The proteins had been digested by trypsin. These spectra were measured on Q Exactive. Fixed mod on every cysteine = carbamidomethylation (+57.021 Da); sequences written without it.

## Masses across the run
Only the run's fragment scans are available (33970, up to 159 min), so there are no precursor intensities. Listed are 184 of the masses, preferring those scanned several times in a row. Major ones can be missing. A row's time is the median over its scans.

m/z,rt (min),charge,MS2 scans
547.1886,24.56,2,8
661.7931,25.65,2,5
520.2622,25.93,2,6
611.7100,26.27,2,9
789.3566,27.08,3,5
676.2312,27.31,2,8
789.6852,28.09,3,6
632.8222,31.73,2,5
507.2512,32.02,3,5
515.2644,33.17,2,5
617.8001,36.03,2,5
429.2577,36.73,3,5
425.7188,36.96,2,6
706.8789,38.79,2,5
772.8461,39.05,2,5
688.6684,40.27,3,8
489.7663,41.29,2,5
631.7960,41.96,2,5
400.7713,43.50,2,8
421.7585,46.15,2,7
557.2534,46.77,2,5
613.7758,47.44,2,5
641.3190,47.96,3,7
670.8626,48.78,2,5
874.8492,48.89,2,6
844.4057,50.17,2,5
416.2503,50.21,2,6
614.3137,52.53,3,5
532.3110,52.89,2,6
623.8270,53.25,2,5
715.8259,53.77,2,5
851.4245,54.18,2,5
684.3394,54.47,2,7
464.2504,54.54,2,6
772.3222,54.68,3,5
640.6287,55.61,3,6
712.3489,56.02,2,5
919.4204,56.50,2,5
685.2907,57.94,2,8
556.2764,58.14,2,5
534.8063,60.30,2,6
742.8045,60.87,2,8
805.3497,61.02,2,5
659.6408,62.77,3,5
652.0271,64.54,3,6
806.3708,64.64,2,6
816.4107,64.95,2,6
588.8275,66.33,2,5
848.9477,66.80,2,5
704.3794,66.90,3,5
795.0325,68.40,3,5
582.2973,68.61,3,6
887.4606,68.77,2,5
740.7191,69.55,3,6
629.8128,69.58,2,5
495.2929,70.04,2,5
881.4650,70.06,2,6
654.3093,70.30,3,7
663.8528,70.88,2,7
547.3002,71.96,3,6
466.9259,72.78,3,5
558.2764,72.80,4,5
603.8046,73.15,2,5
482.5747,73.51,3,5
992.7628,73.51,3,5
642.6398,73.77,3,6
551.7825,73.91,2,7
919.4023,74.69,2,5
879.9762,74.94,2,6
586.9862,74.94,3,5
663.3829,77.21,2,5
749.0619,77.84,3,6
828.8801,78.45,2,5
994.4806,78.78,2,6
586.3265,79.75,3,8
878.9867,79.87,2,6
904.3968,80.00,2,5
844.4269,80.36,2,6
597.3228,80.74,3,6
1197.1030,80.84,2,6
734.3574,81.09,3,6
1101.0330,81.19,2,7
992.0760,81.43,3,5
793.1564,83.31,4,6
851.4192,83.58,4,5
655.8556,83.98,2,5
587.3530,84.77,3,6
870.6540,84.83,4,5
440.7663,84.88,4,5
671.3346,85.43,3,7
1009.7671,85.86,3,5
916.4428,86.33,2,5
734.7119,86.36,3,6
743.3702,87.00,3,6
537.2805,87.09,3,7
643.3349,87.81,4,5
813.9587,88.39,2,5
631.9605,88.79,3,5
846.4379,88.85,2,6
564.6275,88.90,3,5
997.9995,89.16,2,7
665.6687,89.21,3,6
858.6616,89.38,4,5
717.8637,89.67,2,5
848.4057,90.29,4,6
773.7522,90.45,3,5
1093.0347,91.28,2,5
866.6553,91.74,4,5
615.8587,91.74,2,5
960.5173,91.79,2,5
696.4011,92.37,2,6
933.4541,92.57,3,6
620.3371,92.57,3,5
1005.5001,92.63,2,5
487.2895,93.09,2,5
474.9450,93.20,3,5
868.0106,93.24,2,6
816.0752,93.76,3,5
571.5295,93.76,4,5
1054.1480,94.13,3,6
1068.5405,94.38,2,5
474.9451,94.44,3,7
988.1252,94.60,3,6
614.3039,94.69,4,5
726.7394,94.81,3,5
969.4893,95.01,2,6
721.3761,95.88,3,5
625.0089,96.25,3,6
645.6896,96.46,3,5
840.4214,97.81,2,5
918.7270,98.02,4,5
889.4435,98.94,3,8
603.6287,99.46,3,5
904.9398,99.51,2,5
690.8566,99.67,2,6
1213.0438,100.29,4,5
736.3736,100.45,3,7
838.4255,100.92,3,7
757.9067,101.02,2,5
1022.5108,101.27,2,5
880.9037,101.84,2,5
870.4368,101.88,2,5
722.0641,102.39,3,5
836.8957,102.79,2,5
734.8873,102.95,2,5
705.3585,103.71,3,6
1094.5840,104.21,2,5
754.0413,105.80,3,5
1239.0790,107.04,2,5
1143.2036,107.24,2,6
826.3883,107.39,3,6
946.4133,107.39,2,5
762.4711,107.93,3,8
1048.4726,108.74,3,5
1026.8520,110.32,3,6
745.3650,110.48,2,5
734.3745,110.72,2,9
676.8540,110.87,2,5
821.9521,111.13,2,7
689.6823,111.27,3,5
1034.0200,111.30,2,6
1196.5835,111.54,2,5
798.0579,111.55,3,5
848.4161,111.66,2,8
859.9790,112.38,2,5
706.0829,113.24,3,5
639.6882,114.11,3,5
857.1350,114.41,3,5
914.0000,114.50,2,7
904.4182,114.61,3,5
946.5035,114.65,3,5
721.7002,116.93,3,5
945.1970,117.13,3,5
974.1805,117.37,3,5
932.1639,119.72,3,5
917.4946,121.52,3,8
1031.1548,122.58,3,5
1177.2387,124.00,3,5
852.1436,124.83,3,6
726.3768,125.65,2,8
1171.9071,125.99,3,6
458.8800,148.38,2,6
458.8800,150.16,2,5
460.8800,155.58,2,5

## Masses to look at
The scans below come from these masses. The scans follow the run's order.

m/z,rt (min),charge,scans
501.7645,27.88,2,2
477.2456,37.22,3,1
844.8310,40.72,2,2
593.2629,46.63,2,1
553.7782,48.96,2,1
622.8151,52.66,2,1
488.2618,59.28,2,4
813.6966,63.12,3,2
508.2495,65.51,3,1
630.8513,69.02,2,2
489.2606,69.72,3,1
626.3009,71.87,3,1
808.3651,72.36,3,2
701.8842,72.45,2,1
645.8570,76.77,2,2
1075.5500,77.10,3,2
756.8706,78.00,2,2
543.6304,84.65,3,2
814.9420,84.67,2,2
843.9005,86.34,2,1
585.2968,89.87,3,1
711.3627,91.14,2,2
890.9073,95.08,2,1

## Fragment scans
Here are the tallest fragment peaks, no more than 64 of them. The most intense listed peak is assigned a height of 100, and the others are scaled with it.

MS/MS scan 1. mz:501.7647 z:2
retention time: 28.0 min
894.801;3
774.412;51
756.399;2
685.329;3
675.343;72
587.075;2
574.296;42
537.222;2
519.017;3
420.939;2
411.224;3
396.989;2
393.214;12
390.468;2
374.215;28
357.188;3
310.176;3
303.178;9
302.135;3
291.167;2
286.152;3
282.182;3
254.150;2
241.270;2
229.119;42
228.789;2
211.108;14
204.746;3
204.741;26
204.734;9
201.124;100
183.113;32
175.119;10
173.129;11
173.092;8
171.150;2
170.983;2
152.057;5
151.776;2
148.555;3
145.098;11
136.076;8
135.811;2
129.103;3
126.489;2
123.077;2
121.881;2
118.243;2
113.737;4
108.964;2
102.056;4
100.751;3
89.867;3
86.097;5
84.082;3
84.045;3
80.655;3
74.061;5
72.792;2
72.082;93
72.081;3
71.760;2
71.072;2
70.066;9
Ions assigned:
201.124: a2
675.343: y7
774.412: y8
229.119: b2
574.296: y6
374.215: y4
211.108: b2-H2O
145.098: internal TA-CO
175.119: y1
303.178: y3
173.092: internal TA
74.061: imm(T)
102.056: a1
84.045: imm(E-H2O)
310.176: b3-H2O
411.224: b4-H2O
302.135: internal TAE
72.081: imm(V)
286.152: y3-NH3
357.188: y4-NH3
756.399: y8-H2O
Hits:
#1 EVVTAEAGAR 99%

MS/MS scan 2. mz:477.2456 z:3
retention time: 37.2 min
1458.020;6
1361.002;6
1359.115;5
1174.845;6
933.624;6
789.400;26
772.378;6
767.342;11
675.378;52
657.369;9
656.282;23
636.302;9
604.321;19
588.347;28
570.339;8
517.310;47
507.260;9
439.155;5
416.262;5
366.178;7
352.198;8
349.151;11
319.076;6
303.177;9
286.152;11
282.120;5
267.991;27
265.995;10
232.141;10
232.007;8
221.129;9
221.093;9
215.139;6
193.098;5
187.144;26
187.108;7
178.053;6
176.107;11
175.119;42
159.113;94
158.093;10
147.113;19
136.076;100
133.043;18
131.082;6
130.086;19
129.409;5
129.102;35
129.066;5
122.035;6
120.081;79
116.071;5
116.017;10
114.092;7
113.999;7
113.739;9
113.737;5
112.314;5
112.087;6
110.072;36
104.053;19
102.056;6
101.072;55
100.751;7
Ions assigned:
101.072: imm(Q)
675.378: y6
517.310: y4
175.119: y1
110.072: imm(H)
588.347: y5
187.144: a2
656.282: b6
133.043: imm(C(cam))
286.152: y2-NH3
158.093: y1-NH3
657.369: y6-H2O
303.177: y2
352.198: b3
570.339: y5-H2O
112.087: imm(R-NH3)
215.139: b2
282.120: internal HGS
416.262: y3
Hits:
#1 TLHGSCVSATLQR 99%

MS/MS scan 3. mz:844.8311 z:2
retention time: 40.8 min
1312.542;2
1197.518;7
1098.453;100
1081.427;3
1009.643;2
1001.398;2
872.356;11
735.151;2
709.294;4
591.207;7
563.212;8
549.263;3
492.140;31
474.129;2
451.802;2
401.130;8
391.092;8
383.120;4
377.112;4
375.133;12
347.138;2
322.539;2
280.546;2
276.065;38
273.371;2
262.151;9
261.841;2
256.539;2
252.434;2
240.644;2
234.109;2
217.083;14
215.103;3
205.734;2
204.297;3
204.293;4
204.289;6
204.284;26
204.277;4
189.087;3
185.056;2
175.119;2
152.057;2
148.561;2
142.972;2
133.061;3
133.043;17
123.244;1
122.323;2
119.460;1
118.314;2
Ions assigned:
1098.453: y9
276.065: internal DC
492.140: b4
133.043: imm(C(cam))
217.083: b2
375.133: internal CDV
872.356: y7
262.151: y2
391.092: internal DCD
563.212: a5
1197.518: y10
591.207: b5
377.112: b3
709.294: y6
189.087: a2
549.263: y5
215.103: internal DV
1081.427: y9-NH3
175.119: y1
1312.542: y11
1001.398: y8
474.129: b4-H2O
Hits:
#1 TDCDVPEYCTGESR 99%

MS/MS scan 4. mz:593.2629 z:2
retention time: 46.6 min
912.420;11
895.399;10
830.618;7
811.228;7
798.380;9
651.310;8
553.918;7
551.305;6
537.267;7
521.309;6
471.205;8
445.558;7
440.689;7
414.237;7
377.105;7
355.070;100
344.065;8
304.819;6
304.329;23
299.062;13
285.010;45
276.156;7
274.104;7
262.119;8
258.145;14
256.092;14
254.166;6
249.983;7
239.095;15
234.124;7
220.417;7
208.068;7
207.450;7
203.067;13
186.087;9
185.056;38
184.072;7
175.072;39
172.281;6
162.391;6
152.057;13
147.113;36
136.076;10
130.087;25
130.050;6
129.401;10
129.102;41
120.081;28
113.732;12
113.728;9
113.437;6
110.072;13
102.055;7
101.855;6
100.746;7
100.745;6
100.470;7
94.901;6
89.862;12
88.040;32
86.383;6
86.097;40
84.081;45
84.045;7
Ions assigned:
84.081: imm(K-NH3)
129.102: y1-H2O
175.072: a2
185.056: b2-H2O
147.113: y1
88.040: a1
120.081: imm(F)
130.087: y1-NH3
256.092: b3-H2O
258.145: y2-H2O
203.067: b2
912.420: y7
895.399: y7-NH3
798.380: y6
651.310: y5
84.045: imm(E-H2O)
276.156: y2
102.055: imm(E)
537.267: y4
274.104: b3
Hits:
#1 DSANFNNFEK 99%

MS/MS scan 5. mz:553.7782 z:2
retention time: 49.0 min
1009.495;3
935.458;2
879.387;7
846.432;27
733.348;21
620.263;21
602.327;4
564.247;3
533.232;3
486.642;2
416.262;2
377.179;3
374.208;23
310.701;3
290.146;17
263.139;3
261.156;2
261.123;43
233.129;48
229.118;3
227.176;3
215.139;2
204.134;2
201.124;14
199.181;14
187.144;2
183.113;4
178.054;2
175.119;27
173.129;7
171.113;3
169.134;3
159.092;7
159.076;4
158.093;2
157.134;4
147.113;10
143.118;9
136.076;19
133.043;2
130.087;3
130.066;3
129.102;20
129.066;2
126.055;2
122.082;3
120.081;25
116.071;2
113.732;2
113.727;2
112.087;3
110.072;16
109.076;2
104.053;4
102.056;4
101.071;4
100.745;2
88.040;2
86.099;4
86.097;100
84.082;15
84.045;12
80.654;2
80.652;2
Ions assigned:
86.097: imm(L/I)
233.129: a2
261.123: b2
175.119: y1
846.432: y8
374.208: b3
620.263: y6
733.348: y7
136.076: imm(Y)
290.146: y2
201.124: internal IS
199.181: internal LI-CO
173.129: internal IS-CO
101.071: internal GA-CO
183.113: internal IS-H2O
227.176: internal LI
1009.495: y9
112.087: imm(R-NH3)
533.232: y5
129.066: internal GA
88.040: imm(D)
158.093: y1-NH3
Hits:
#1 PYLISGADDR 99%

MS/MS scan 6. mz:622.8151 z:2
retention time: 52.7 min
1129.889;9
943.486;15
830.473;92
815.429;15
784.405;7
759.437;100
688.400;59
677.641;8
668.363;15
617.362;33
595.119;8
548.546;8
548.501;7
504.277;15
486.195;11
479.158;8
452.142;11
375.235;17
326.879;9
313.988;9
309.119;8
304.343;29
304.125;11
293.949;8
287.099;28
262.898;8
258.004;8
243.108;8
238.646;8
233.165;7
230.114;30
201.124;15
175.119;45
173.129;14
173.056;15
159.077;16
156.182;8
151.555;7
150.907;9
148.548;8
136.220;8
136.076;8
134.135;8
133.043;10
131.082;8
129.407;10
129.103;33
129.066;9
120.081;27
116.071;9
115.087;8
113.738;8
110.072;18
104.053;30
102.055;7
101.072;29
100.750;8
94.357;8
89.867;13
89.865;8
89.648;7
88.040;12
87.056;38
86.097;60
Ions assigned:
759.437: y7
830.473: y8
86.097: imm(L/I)
688.400: y6
175.119: y1
87.056: imm(N)
617.362: y5
101.072: imm(Q)
287.099: b3
375.235: y3
173.056: b2
201.124: internal SL
504.277: y4
173.129: internal SL-CO
88.040: a1
486.195: b5
243.108: internal NQ
102.055: imm(E)
Hits:
#1 DGNQAAAIESLR 99%

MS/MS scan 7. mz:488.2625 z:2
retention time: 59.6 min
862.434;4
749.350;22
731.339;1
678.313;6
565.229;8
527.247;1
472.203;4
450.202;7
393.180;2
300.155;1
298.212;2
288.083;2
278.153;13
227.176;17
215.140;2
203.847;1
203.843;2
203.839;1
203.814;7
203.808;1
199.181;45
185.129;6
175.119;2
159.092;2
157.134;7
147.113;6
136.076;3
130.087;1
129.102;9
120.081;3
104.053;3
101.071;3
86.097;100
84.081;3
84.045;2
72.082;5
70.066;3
Ions assigned:
86.097: imm(L/I)
199.181: a2
749.350: y7
227.176: b2
278.153: y2
129.102: y1-H2O
565.229: y5
157.134: internal LA-CO
450.202: y4
185.129: internal LA
678.313: y6
147.113: y1
862.434: y8
84.081: imm(K-NH3)
104.053: imm(M)
298.212: b3
288.083: internal DGD
393.180: y3
300.155: internal ALD
731.339: y7-H2O
130.087: y1-NH3
Hits:
#1 LLALDGDMK 99%

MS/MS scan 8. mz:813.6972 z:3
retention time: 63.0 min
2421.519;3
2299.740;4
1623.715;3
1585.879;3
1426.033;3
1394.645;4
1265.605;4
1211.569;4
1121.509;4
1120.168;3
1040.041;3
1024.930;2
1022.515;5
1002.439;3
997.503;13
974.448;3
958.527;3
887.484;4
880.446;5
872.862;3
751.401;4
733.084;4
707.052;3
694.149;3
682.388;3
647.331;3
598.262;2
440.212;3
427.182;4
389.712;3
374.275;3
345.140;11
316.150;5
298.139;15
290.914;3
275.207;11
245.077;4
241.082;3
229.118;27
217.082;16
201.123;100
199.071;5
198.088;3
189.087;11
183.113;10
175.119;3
Ions assigned:
201.123: a2
229.118: b2
217.082: internal SE
298.139: b3-H2O
345.140: internal SEQ
275.207: y2
189.087: internal SE-CO
316.150: b3
199.071: internal SE-H2O
1022.515: y9
880.446: y7
427.182: b4-H2O
751.401: y6
1394.645: y12
245.077: internal DE
887.484: y8-CH4SO
1265.605: y11
374.275: y3
Hits:
#1 DLSEQLDDEEENAAEM[+15.9949]TEVKK 90%

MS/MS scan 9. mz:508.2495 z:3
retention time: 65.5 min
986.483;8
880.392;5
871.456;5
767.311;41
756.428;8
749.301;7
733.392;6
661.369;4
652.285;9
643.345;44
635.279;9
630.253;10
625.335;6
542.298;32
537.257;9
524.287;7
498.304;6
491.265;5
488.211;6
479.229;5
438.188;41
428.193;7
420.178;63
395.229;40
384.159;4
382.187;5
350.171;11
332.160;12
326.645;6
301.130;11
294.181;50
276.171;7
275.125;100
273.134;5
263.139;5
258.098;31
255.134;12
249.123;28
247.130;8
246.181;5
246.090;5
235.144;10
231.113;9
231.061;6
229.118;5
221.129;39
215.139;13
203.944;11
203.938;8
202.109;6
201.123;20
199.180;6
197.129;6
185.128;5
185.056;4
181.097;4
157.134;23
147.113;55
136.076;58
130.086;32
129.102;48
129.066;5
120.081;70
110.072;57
Ions assigned:
275.125: b2
120.081: imm(F)
420.178: b3-H2O
136.076: imm(Y)
110.072: imm(H)
147.113: y1
294.181: y2
129.102: y1-H2O
643.345: y5
438.188: b3
767.311: b6
395.229: y3
221.129: internal TF-CO
542.298: y4
130.086: y1-NH3
249.123: internal TF
201.123: internal DL-CO
215.139: internal LT
332.160: internal TFT-H2O
301.130: internal HY
350.171: internal TFT
652.285: b5
231.113: internal TF-H2O
537.257: b4
247.130: a2
756.428: y6
986.483: y8
524.287: y4-H2O
276.171: y2-H2O
749.301: b6-H2O
625.335: y5-H2O
326.645: b5 2+
231.061: internal DD
197.129: internal LT-H2O
229.118: internal DL
871.456: y7
273.134: internal HY-CO
880.392: b7
263.139: y4-NH3 2+
384.159: b6 2+
Hits:
#1 HHYVDDLTFTFK 99%

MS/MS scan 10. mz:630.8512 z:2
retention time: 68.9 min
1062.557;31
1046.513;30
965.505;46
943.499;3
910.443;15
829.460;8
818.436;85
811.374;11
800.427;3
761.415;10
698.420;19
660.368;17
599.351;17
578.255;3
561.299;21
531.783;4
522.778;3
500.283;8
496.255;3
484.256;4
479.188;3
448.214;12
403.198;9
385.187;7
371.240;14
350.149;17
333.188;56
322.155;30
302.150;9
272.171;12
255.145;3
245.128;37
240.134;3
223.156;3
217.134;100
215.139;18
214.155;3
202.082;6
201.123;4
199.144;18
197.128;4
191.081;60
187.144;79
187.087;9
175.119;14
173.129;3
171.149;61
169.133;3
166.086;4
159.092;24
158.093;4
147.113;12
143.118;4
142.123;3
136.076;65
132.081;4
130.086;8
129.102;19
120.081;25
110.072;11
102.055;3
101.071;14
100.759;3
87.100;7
Ions assigned:
818.436: y8
171.149: a2
333.188: y3
965.505: y9
1062.557: y10
120.081: imm(F)
561.299: y5
199.144: b2
660.368: y6
175.119: y1
448.214: y4
761.415: y7
302.150: internal PFG
403.198: internal PFGT
500.283: b5
531.783: y10 2+
158.093: y1-NH3
522.778: y10-H2O 2+
800.427: y8-H2O
Hits:
#1 VVPFGTVIDGTR 99%

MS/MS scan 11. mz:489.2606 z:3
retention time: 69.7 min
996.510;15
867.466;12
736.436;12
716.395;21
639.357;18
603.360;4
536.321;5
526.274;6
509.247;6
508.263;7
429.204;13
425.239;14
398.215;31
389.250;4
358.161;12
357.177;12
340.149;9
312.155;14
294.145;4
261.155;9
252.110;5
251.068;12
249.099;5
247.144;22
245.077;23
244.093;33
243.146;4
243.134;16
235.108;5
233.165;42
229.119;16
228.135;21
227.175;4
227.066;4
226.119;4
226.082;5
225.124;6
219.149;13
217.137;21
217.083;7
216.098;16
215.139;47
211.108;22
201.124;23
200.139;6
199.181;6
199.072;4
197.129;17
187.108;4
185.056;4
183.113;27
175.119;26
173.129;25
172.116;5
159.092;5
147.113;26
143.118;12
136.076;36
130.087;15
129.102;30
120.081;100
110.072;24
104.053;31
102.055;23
Ions assigned:
398.215: y3
129.102: y1-H2O
147.113: y1
110.072: imm(H)
102.055: imm(E)
211.108: b2-NH3
228.135: b2
639.357: y5
996.510: y8
130.087: y1-NH3
358.161: internal IED
357.177: b3
867.466: y7
340.149: b3-NH3
261.155: y2
508.263: y4-H2O
509.247: y4-NH3
200.139: a2
526.274: y4
243.146: y2-H2O
Hits:
#1 LNEIEDLLQHNK 99%

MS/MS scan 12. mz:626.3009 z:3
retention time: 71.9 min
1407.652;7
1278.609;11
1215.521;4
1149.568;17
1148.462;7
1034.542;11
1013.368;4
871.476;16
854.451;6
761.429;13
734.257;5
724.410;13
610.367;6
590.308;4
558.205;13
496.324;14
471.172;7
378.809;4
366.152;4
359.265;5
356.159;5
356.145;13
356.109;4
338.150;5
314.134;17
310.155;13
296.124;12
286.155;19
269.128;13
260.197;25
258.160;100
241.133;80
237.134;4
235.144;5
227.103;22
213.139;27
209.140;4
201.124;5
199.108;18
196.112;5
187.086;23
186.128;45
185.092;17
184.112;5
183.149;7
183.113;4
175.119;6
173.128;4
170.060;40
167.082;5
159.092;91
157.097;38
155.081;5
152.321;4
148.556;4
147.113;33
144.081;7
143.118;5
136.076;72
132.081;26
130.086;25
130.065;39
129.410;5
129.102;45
Ions assigned:
258.160: a2
159.092: imm(W)
136.076: imm(Y)
129.102: y1-H2O
157.097: internal SP-CO
147.113: y1
130.086: y1-NH3
260.197: y2
227.103: internal PE
286.155: b2
199.108: internal PE-CO
1149.568: y9
314.134: internal SPE
185.092: internal SP
871.476: y7
496.324: y4
724.410: y6
356.145: internal PEE
296.124: internal SPE-H2O
1034.542: y8
1278.609: y10
1407.652: y11
471.172: internal PEED
610.367: y5
854.451: y7-NH3
359.265: y3
167.082: internal SP-H2O
237.134: internal HV
366.152: internal NNH
209.140: internal HV-CO
Hits:
#1 WVSPEEDYFNNHVLK 99%

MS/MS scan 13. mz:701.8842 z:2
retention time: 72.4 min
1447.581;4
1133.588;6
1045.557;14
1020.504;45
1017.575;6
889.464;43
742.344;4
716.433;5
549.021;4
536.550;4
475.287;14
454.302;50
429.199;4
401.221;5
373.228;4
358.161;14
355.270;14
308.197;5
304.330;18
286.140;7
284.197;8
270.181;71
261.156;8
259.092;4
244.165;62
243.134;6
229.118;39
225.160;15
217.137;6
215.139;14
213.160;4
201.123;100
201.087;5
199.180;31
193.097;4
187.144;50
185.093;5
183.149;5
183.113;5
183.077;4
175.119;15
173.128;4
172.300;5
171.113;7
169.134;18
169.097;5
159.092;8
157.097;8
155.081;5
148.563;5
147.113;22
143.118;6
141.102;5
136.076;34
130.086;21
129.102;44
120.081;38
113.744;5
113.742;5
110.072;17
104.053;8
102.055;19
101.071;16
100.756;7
Ions assigned:
270.181: b3
1020.504: y9
129.102: a2
889.464: y8
147.113: y1
130.086: y1-NH3
102.055: imm(E)
358.161: internal EVE
475.287: y4
104.053: imm(M)
261.156: y2
284.197: internal GLI
157.097: b2
286.140: internal GEV
1133.588: y10
Hits:
#1 VGLIMGEVETINK 99%

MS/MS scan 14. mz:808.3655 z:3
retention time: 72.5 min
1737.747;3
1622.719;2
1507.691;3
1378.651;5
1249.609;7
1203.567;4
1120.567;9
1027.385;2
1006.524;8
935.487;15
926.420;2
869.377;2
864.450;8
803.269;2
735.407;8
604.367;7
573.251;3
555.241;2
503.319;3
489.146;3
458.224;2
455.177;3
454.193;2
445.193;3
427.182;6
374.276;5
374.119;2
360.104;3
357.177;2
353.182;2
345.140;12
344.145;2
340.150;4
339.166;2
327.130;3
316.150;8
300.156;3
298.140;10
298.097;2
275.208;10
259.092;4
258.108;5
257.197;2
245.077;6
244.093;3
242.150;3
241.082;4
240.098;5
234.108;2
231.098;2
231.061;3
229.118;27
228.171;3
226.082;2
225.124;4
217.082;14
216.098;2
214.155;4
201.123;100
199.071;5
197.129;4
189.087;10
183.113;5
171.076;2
Against scan 8, the neutral mass is about 16.00 Da lighter. Shared peaks include that scan's b2, b3, y2 and y3. Shifted by that mass: that scan's y6 to 735.407, y7 to 864.450, y9 to 1006.524, y11 to 1249.609, y12 to 1378.651.
Ions assigned:
201.123: a2
229.118: b2
935.487: y8
217.082: internal SE
345.140: internal SEQ
298.140: b3-H2O
189.087: internal SE-CO
275.208: y2
1120.567: y10
735.407: y6
864.450: y7
1006.524: y9
316.150: b3
1249.609: y11
604.367: y5
427.182: b4-H2O
245.077: internal DE
240.098: internal EQ-H2O
199.071: internal SE-H2O
258.108: internal EQ
1378.651: y12
374.276: y3
214.155: internal QL-CO
259.092: internal EE
241.082: internal EE-H2O
503.319: y4
231.061: internal DD
573.251: b5
327.130: internal SEQ-H2O
228.171: internal VK
242.150: internal QL
1507.691: y13
360.104: internal DDE
445.193: b4
1737.747: y15
244.093: internal EN
489.146: internal DDEE
344.145: internal LDD
231.098: internal TE
374.119: internal DEE
226.082: internal EN-H2O
357.177: internal QLD
555.241: b5-H2O
1622.719: y14
458.224: internal LSEQ
869.377: y15 2+
216.098: internal EN-CO
257.197: y2-H2O
Hits:
#1 DLSEQLDDEEENAAEMTEVKK 99%

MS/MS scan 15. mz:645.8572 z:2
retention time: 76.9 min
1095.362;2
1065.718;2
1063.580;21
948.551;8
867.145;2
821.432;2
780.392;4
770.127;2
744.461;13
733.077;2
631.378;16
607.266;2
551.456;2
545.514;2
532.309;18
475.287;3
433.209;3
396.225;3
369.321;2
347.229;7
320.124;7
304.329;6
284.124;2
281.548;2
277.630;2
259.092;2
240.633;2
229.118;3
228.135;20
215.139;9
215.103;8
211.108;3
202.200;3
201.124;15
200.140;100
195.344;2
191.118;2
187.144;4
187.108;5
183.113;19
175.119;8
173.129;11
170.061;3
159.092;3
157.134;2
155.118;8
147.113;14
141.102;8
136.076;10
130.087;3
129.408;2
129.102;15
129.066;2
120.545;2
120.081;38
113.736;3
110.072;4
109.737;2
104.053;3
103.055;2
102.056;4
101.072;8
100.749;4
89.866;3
Ions assigned:
200.140: a2
120.081: imm(F)
1063.580: y11
228.135: b2
183.113: internal SL-H2O
532.309: y6
631.378: y7
129.102: y1-H2O
201.124: internal SL
147.113: y1
744.461: y8
173.129: internal SL-CO
948.551: y10
101.072: internal GA-CO
320.124: internal DGF
347.229: y3
433.209: internal IDGF
475.287: y5
211.108: b2-NH3
229.118: internal ID
130.087: y1-NH3
129.066: internal GA
Hits:
#1 NIDGFLVGGASLK 99%

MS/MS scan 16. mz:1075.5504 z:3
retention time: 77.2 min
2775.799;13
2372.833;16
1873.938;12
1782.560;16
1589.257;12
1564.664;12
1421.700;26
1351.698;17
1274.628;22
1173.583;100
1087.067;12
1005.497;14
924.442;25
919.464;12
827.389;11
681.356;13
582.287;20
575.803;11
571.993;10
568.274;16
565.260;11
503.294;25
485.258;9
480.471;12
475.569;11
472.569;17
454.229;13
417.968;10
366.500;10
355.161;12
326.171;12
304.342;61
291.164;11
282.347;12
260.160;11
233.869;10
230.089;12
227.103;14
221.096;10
Ions assigned:
1173.583: y11
1421.700: y13
924.442: b8
503.294: y4
1274.628: y12
582.287: internal PEQNL
1351.698: b12
568.274: b5
1005.497: y9
227.103: internal PE
681.356: b6
454.229: b4
355.161: internal PEQ
1873.938: y17
326.171: b3
Hits:
#1 VPEQNLQDIASRPQNIFTPASSVNDLSQR 90%

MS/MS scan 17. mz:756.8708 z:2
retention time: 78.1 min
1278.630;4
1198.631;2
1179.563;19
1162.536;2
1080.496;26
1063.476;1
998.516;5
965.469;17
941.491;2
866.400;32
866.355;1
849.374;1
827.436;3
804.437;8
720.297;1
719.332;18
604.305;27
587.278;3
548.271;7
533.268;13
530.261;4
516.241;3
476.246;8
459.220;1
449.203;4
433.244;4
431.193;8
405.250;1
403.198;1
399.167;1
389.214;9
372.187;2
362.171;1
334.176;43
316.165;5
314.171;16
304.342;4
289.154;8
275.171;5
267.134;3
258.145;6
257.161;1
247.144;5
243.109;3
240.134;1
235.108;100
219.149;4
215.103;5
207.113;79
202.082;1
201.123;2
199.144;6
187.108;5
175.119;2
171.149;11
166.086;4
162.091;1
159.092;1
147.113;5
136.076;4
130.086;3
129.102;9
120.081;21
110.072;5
Ions assigned:
235.108: b2
207.113: a2
334.176: b3
1080.496: y9
120.081: imm(F)
1179.563: y10
171.149: internal VV-CO
129.102: y1-H2O
199.144: internal VV
147.113: y1
110.072: imm(H)
316.165: b3-H2O
187.108: internal SV
1278.630: y11
136.076: imm(Y)
433.244: b4
130.086: y1-NH3
1162.536: y10-NH3
405.250: a4
1063.476: y9-NH3
459.220: y8 2+
Hits:
#1 FSVVYFTAGCHPK 65%
#2 none of these 35%

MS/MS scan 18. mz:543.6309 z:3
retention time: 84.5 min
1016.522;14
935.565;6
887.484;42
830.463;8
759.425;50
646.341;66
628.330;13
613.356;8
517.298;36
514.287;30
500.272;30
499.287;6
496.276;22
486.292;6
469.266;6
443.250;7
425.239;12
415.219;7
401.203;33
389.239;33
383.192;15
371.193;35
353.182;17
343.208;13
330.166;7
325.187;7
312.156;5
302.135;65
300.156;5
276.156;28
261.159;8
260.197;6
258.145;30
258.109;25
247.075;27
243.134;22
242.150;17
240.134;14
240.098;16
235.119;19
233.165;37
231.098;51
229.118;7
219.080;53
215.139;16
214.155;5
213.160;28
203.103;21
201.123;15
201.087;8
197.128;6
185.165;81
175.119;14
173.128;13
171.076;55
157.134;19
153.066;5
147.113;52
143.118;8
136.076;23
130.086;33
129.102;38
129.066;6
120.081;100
Ions assigned:
185.165: a2
646.341: y5
302.135: internal TEA
147.113: y1
231.098: internal TE
759.425: y6
887.484: y8
129.102: y1-H2O
517.298: y4
371.193: internal LEQ
389.239: y3
401.203: internal VTEA
130.086: y1-NH3
258.145: y2-H2O
500.272: y4-NH3
514.287: b5
276.156: y2
213.160: b2
258.109: internal EQ
496.276: b5-H2O
243.134: internal LE
203.103: internal TE-CO
242.150: internal QI
353.182: internal LEQ-H2O
240.098: internal EQ-H2O
215.139: internal LE-CO
201.123: internal VT
1016.522: y9
173.128: internal VT-CO
628.330: y5-H2O
425.239: b4-H2O
201.087: internal EA
830.463: y7
613.356: b6
443.250: b4
330.166: internal VTE
229.118: internal VE
499.287: y4-H2O
486.292: a5
129.066: internal GA
300.156: internal EAV
312.156: internal VTE-H2O
214.155: internal QI-CO
Hits:
#1 IVTEAVEGALEQIEK 99%

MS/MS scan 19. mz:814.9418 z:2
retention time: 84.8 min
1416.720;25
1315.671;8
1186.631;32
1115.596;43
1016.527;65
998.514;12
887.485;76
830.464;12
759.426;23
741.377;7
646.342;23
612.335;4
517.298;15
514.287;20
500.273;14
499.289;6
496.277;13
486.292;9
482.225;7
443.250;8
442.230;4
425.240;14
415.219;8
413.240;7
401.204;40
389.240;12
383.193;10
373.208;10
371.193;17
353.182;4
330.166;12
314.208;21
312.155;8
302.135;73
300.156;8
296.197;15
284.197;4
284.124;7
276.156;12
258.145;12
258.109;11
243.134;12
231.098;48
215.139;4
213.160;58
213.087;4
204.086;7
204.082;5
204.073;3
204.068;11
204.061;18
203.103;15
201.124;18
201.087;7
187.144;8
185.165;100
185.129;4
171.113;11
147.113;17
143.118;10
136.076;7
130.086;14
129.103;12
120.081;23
The same neutral mass as scan 18, at another charge and at about the same time. The peaks in common include that scan's y2, y3, y4, y5, y6, y7, y8 and y9.
Ions assigned:
185.165: a2
887.485: y8
302.135: internal TEA
1016.527: y9
213.160: b2
231.098: internal TE
1115.596: y10
401.204: internal VTEA
1186.631: y11
1416.720: y13
646.342: y5
759.426: y6
314.208: b3
514.287: b5
201.124: internal VT
371.193: internal LEQ
147.113: y1
517.298: y4
203.103: internal TE-CO
296.197: b3-H2O
500.273: y4-NH3
425.240: b4-H2O
130.086: y1-NH3
496.277: b5-H2O
330.166: internal VTE
243.134: internal LE
830.464: y7
258.145: y2-H2O
129.103: y1-H2O
389.240: y3
998.514: y9-H2O
276.156: y2
258.109: internal EQ
171.113: internal AV
143.118: internal AV-CO
486.292: a5
300.156: internal EAV
443.250: b4
1315.671: y12
312.155: internal VTE-H2O
284.124: internal TEA-H2O
201.087: internal EA
499.289: y4-H2O
213.087: internal TE-H2O
185.129: internal AL
353.182: internal LEQ-H2O
442.230: internal ALEQ
215.139: internal LE-CO
Hits:
#1 IVTEAVEGALEQIEK 99%

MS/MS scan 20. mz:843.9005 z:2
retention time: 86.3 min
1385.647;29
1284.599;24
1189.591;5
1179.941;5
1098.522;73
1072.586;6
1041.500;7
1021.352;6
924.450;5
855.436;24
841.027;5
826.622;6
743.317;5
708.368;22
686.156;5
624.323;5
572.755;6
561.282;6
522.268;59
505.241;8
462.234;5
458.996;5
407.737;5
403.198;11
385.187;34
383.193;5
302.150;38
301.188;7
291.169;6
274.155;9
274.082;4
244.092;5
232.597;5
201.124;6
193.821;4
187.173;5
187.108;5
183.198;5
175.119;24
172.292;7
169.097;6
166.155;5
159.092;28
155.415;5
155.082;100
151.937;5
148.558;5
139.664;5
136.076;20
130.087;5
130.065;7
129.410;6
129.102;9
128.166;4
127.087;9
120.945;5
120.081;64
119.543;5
Ions assigned:
155.082: b2
1098.522: y10
120.081: imm(F)
522.268: y4
302.150: b3
385.187: b4-H2O
1385.647: y12
159.092: imm(W)
855.436: y7
1284.599: y11
175.119: y1
708.368: y6
136.076: imm(Y)
403.198: b4
274.155: a3
127.087: a2
505.241: y4-NH3
1041.500: y9
169.097: internal SV-H2O
244.092: internal GGE
187.108: internal SV
Hits:
#1 PGFTWGGEFSVPSYR 99%

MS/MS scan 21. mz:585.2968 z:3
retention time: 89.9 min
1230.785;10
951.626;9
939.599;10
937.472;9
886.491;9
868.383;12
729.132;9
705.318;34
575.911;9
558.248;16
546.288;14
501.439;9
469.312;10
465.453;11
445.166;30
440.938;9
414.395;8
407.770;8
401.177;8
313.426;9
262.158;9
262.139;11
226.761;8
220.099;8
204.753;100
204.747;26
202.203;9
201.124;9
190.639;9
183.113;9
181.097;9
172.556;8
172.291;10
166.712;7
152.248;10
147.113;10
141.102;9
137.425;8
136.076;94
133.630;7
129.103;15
Ions assigned:
136.076: imm(Y)
705.318: b5
445.166: b3
558.248: b4
129.103: y1-H2O
546.288: y5
868.383: b6
262.139: y2
147.113: y1
886.491: y8
Hits:
#1 CFHIFYQVLNGLDK 99%

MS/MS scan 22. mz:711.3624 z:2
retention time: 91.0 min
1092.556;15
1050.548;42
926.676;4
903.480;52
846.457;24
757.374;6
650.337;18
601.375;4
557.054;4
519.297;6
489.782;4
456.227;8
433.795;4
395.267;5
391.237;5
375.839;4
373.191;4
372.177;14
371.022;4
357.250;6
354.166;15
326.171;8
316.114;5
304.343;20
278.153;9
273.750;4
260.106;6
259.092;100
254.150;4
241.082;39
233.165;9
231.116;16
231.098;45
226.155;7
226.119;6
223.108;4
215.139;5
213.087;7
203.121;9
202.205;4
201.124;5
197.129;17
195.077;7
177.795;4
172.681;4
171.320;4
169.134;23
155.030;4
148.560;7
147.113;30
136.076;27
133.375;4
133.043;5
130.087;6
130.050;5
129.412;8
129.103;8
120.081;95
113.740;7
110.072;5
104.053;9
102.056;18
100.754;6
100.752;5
Ions assigned:
259.092: b2
120.081: imm(F)
903.480: y8
231.098: a2
1050.548: y9
241.082: b2-H2O
147.113: y1
846.457: y7
169.134: internal PV-CO
102.056: a1
650.337: y5
197.129: internal PV
231.116: internal VM
354.166: b3-H2O
372.177: b3
203.121: internal VM-CO
104.053: imm(M)
278.153: y2
129.103: y1-H2O
456.227: internal PVMQ
519.297: y4
260.106: internal MQ
130.087: y1-NH3
391.237: y3
254.150: internal GPV
373.191: internal MQI
Hits:
#1 EEIFGPVMQIMK 99%

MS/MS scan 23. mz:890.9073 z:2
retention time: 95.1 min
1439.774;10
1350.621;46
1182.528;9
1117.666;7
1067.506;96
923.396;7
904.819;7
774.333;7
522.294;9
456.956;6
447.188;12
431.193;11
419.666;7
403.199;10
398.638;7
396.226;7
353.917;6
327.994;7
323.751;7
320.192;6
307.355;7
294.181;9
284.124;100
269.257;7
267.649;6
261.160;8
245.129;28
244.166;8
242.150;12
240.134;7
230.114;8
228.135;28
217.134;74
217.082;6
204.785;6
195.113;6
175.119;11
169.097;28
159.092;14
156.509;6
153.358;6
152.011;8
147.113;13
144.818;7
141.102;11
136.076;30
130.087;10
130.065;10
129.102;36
Ions assigned:
284.124: b3
1067.506: y9
1350.621: y12
129.102: y1-H2O
147.113: y1
431.193: b4
130.087: y1-NH3
403.199: a4
522.294: y4
294.181: y2
1182.528: y10
Hits:
#1 ADPFPADPFEGDDLFK 90%

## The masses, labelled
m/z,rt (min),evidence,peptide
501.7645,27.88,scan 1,EVVTAEAGAR
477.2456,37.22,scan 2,TLHGSCVSATLQR
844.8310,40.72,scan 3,TDCDVPEYCTGESR
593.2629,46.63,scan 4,DSANFNNFEK
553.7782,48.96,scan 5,PYLISGADDR
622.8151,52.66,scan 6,DGNQAAAIESLR
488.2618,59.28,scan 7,LLALDGDMK
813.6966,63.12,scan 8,DLSEQLDDEEENAAEM[+15.9949]TEVKK
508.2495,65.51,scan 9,HHYVDDLTFTFK
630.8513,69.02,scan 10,VVPFGTVIDGTR
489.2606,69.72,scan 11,LNEIEDLLQHNK
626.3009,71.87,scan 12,WVSPEEDYFNNHVLK
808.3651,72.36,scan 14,DLSEQLDDEEENAAEMTEVKK
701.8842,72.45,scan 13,VGLIMGEVETINK
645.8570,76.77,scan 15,NIDGFLVGGASLK
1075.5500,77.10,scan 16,VPEQNLQDIASRPQNIFTPASSVNDLSQR
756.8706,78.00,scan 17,FSVVYFTAGCHPK (uncertain)
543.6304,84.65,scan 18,IVTEAVEGALEQIEK
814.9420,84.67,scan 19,IVTEAVEGALEQIEK
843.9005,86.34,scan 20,PGFTWGGEFSVPSYR
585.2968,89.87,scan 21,CFHIFYQVLNGLDK
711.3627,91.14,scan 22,EEIFGPVMQIMK
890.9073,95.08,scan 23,ADPFPADPFEGDDLFK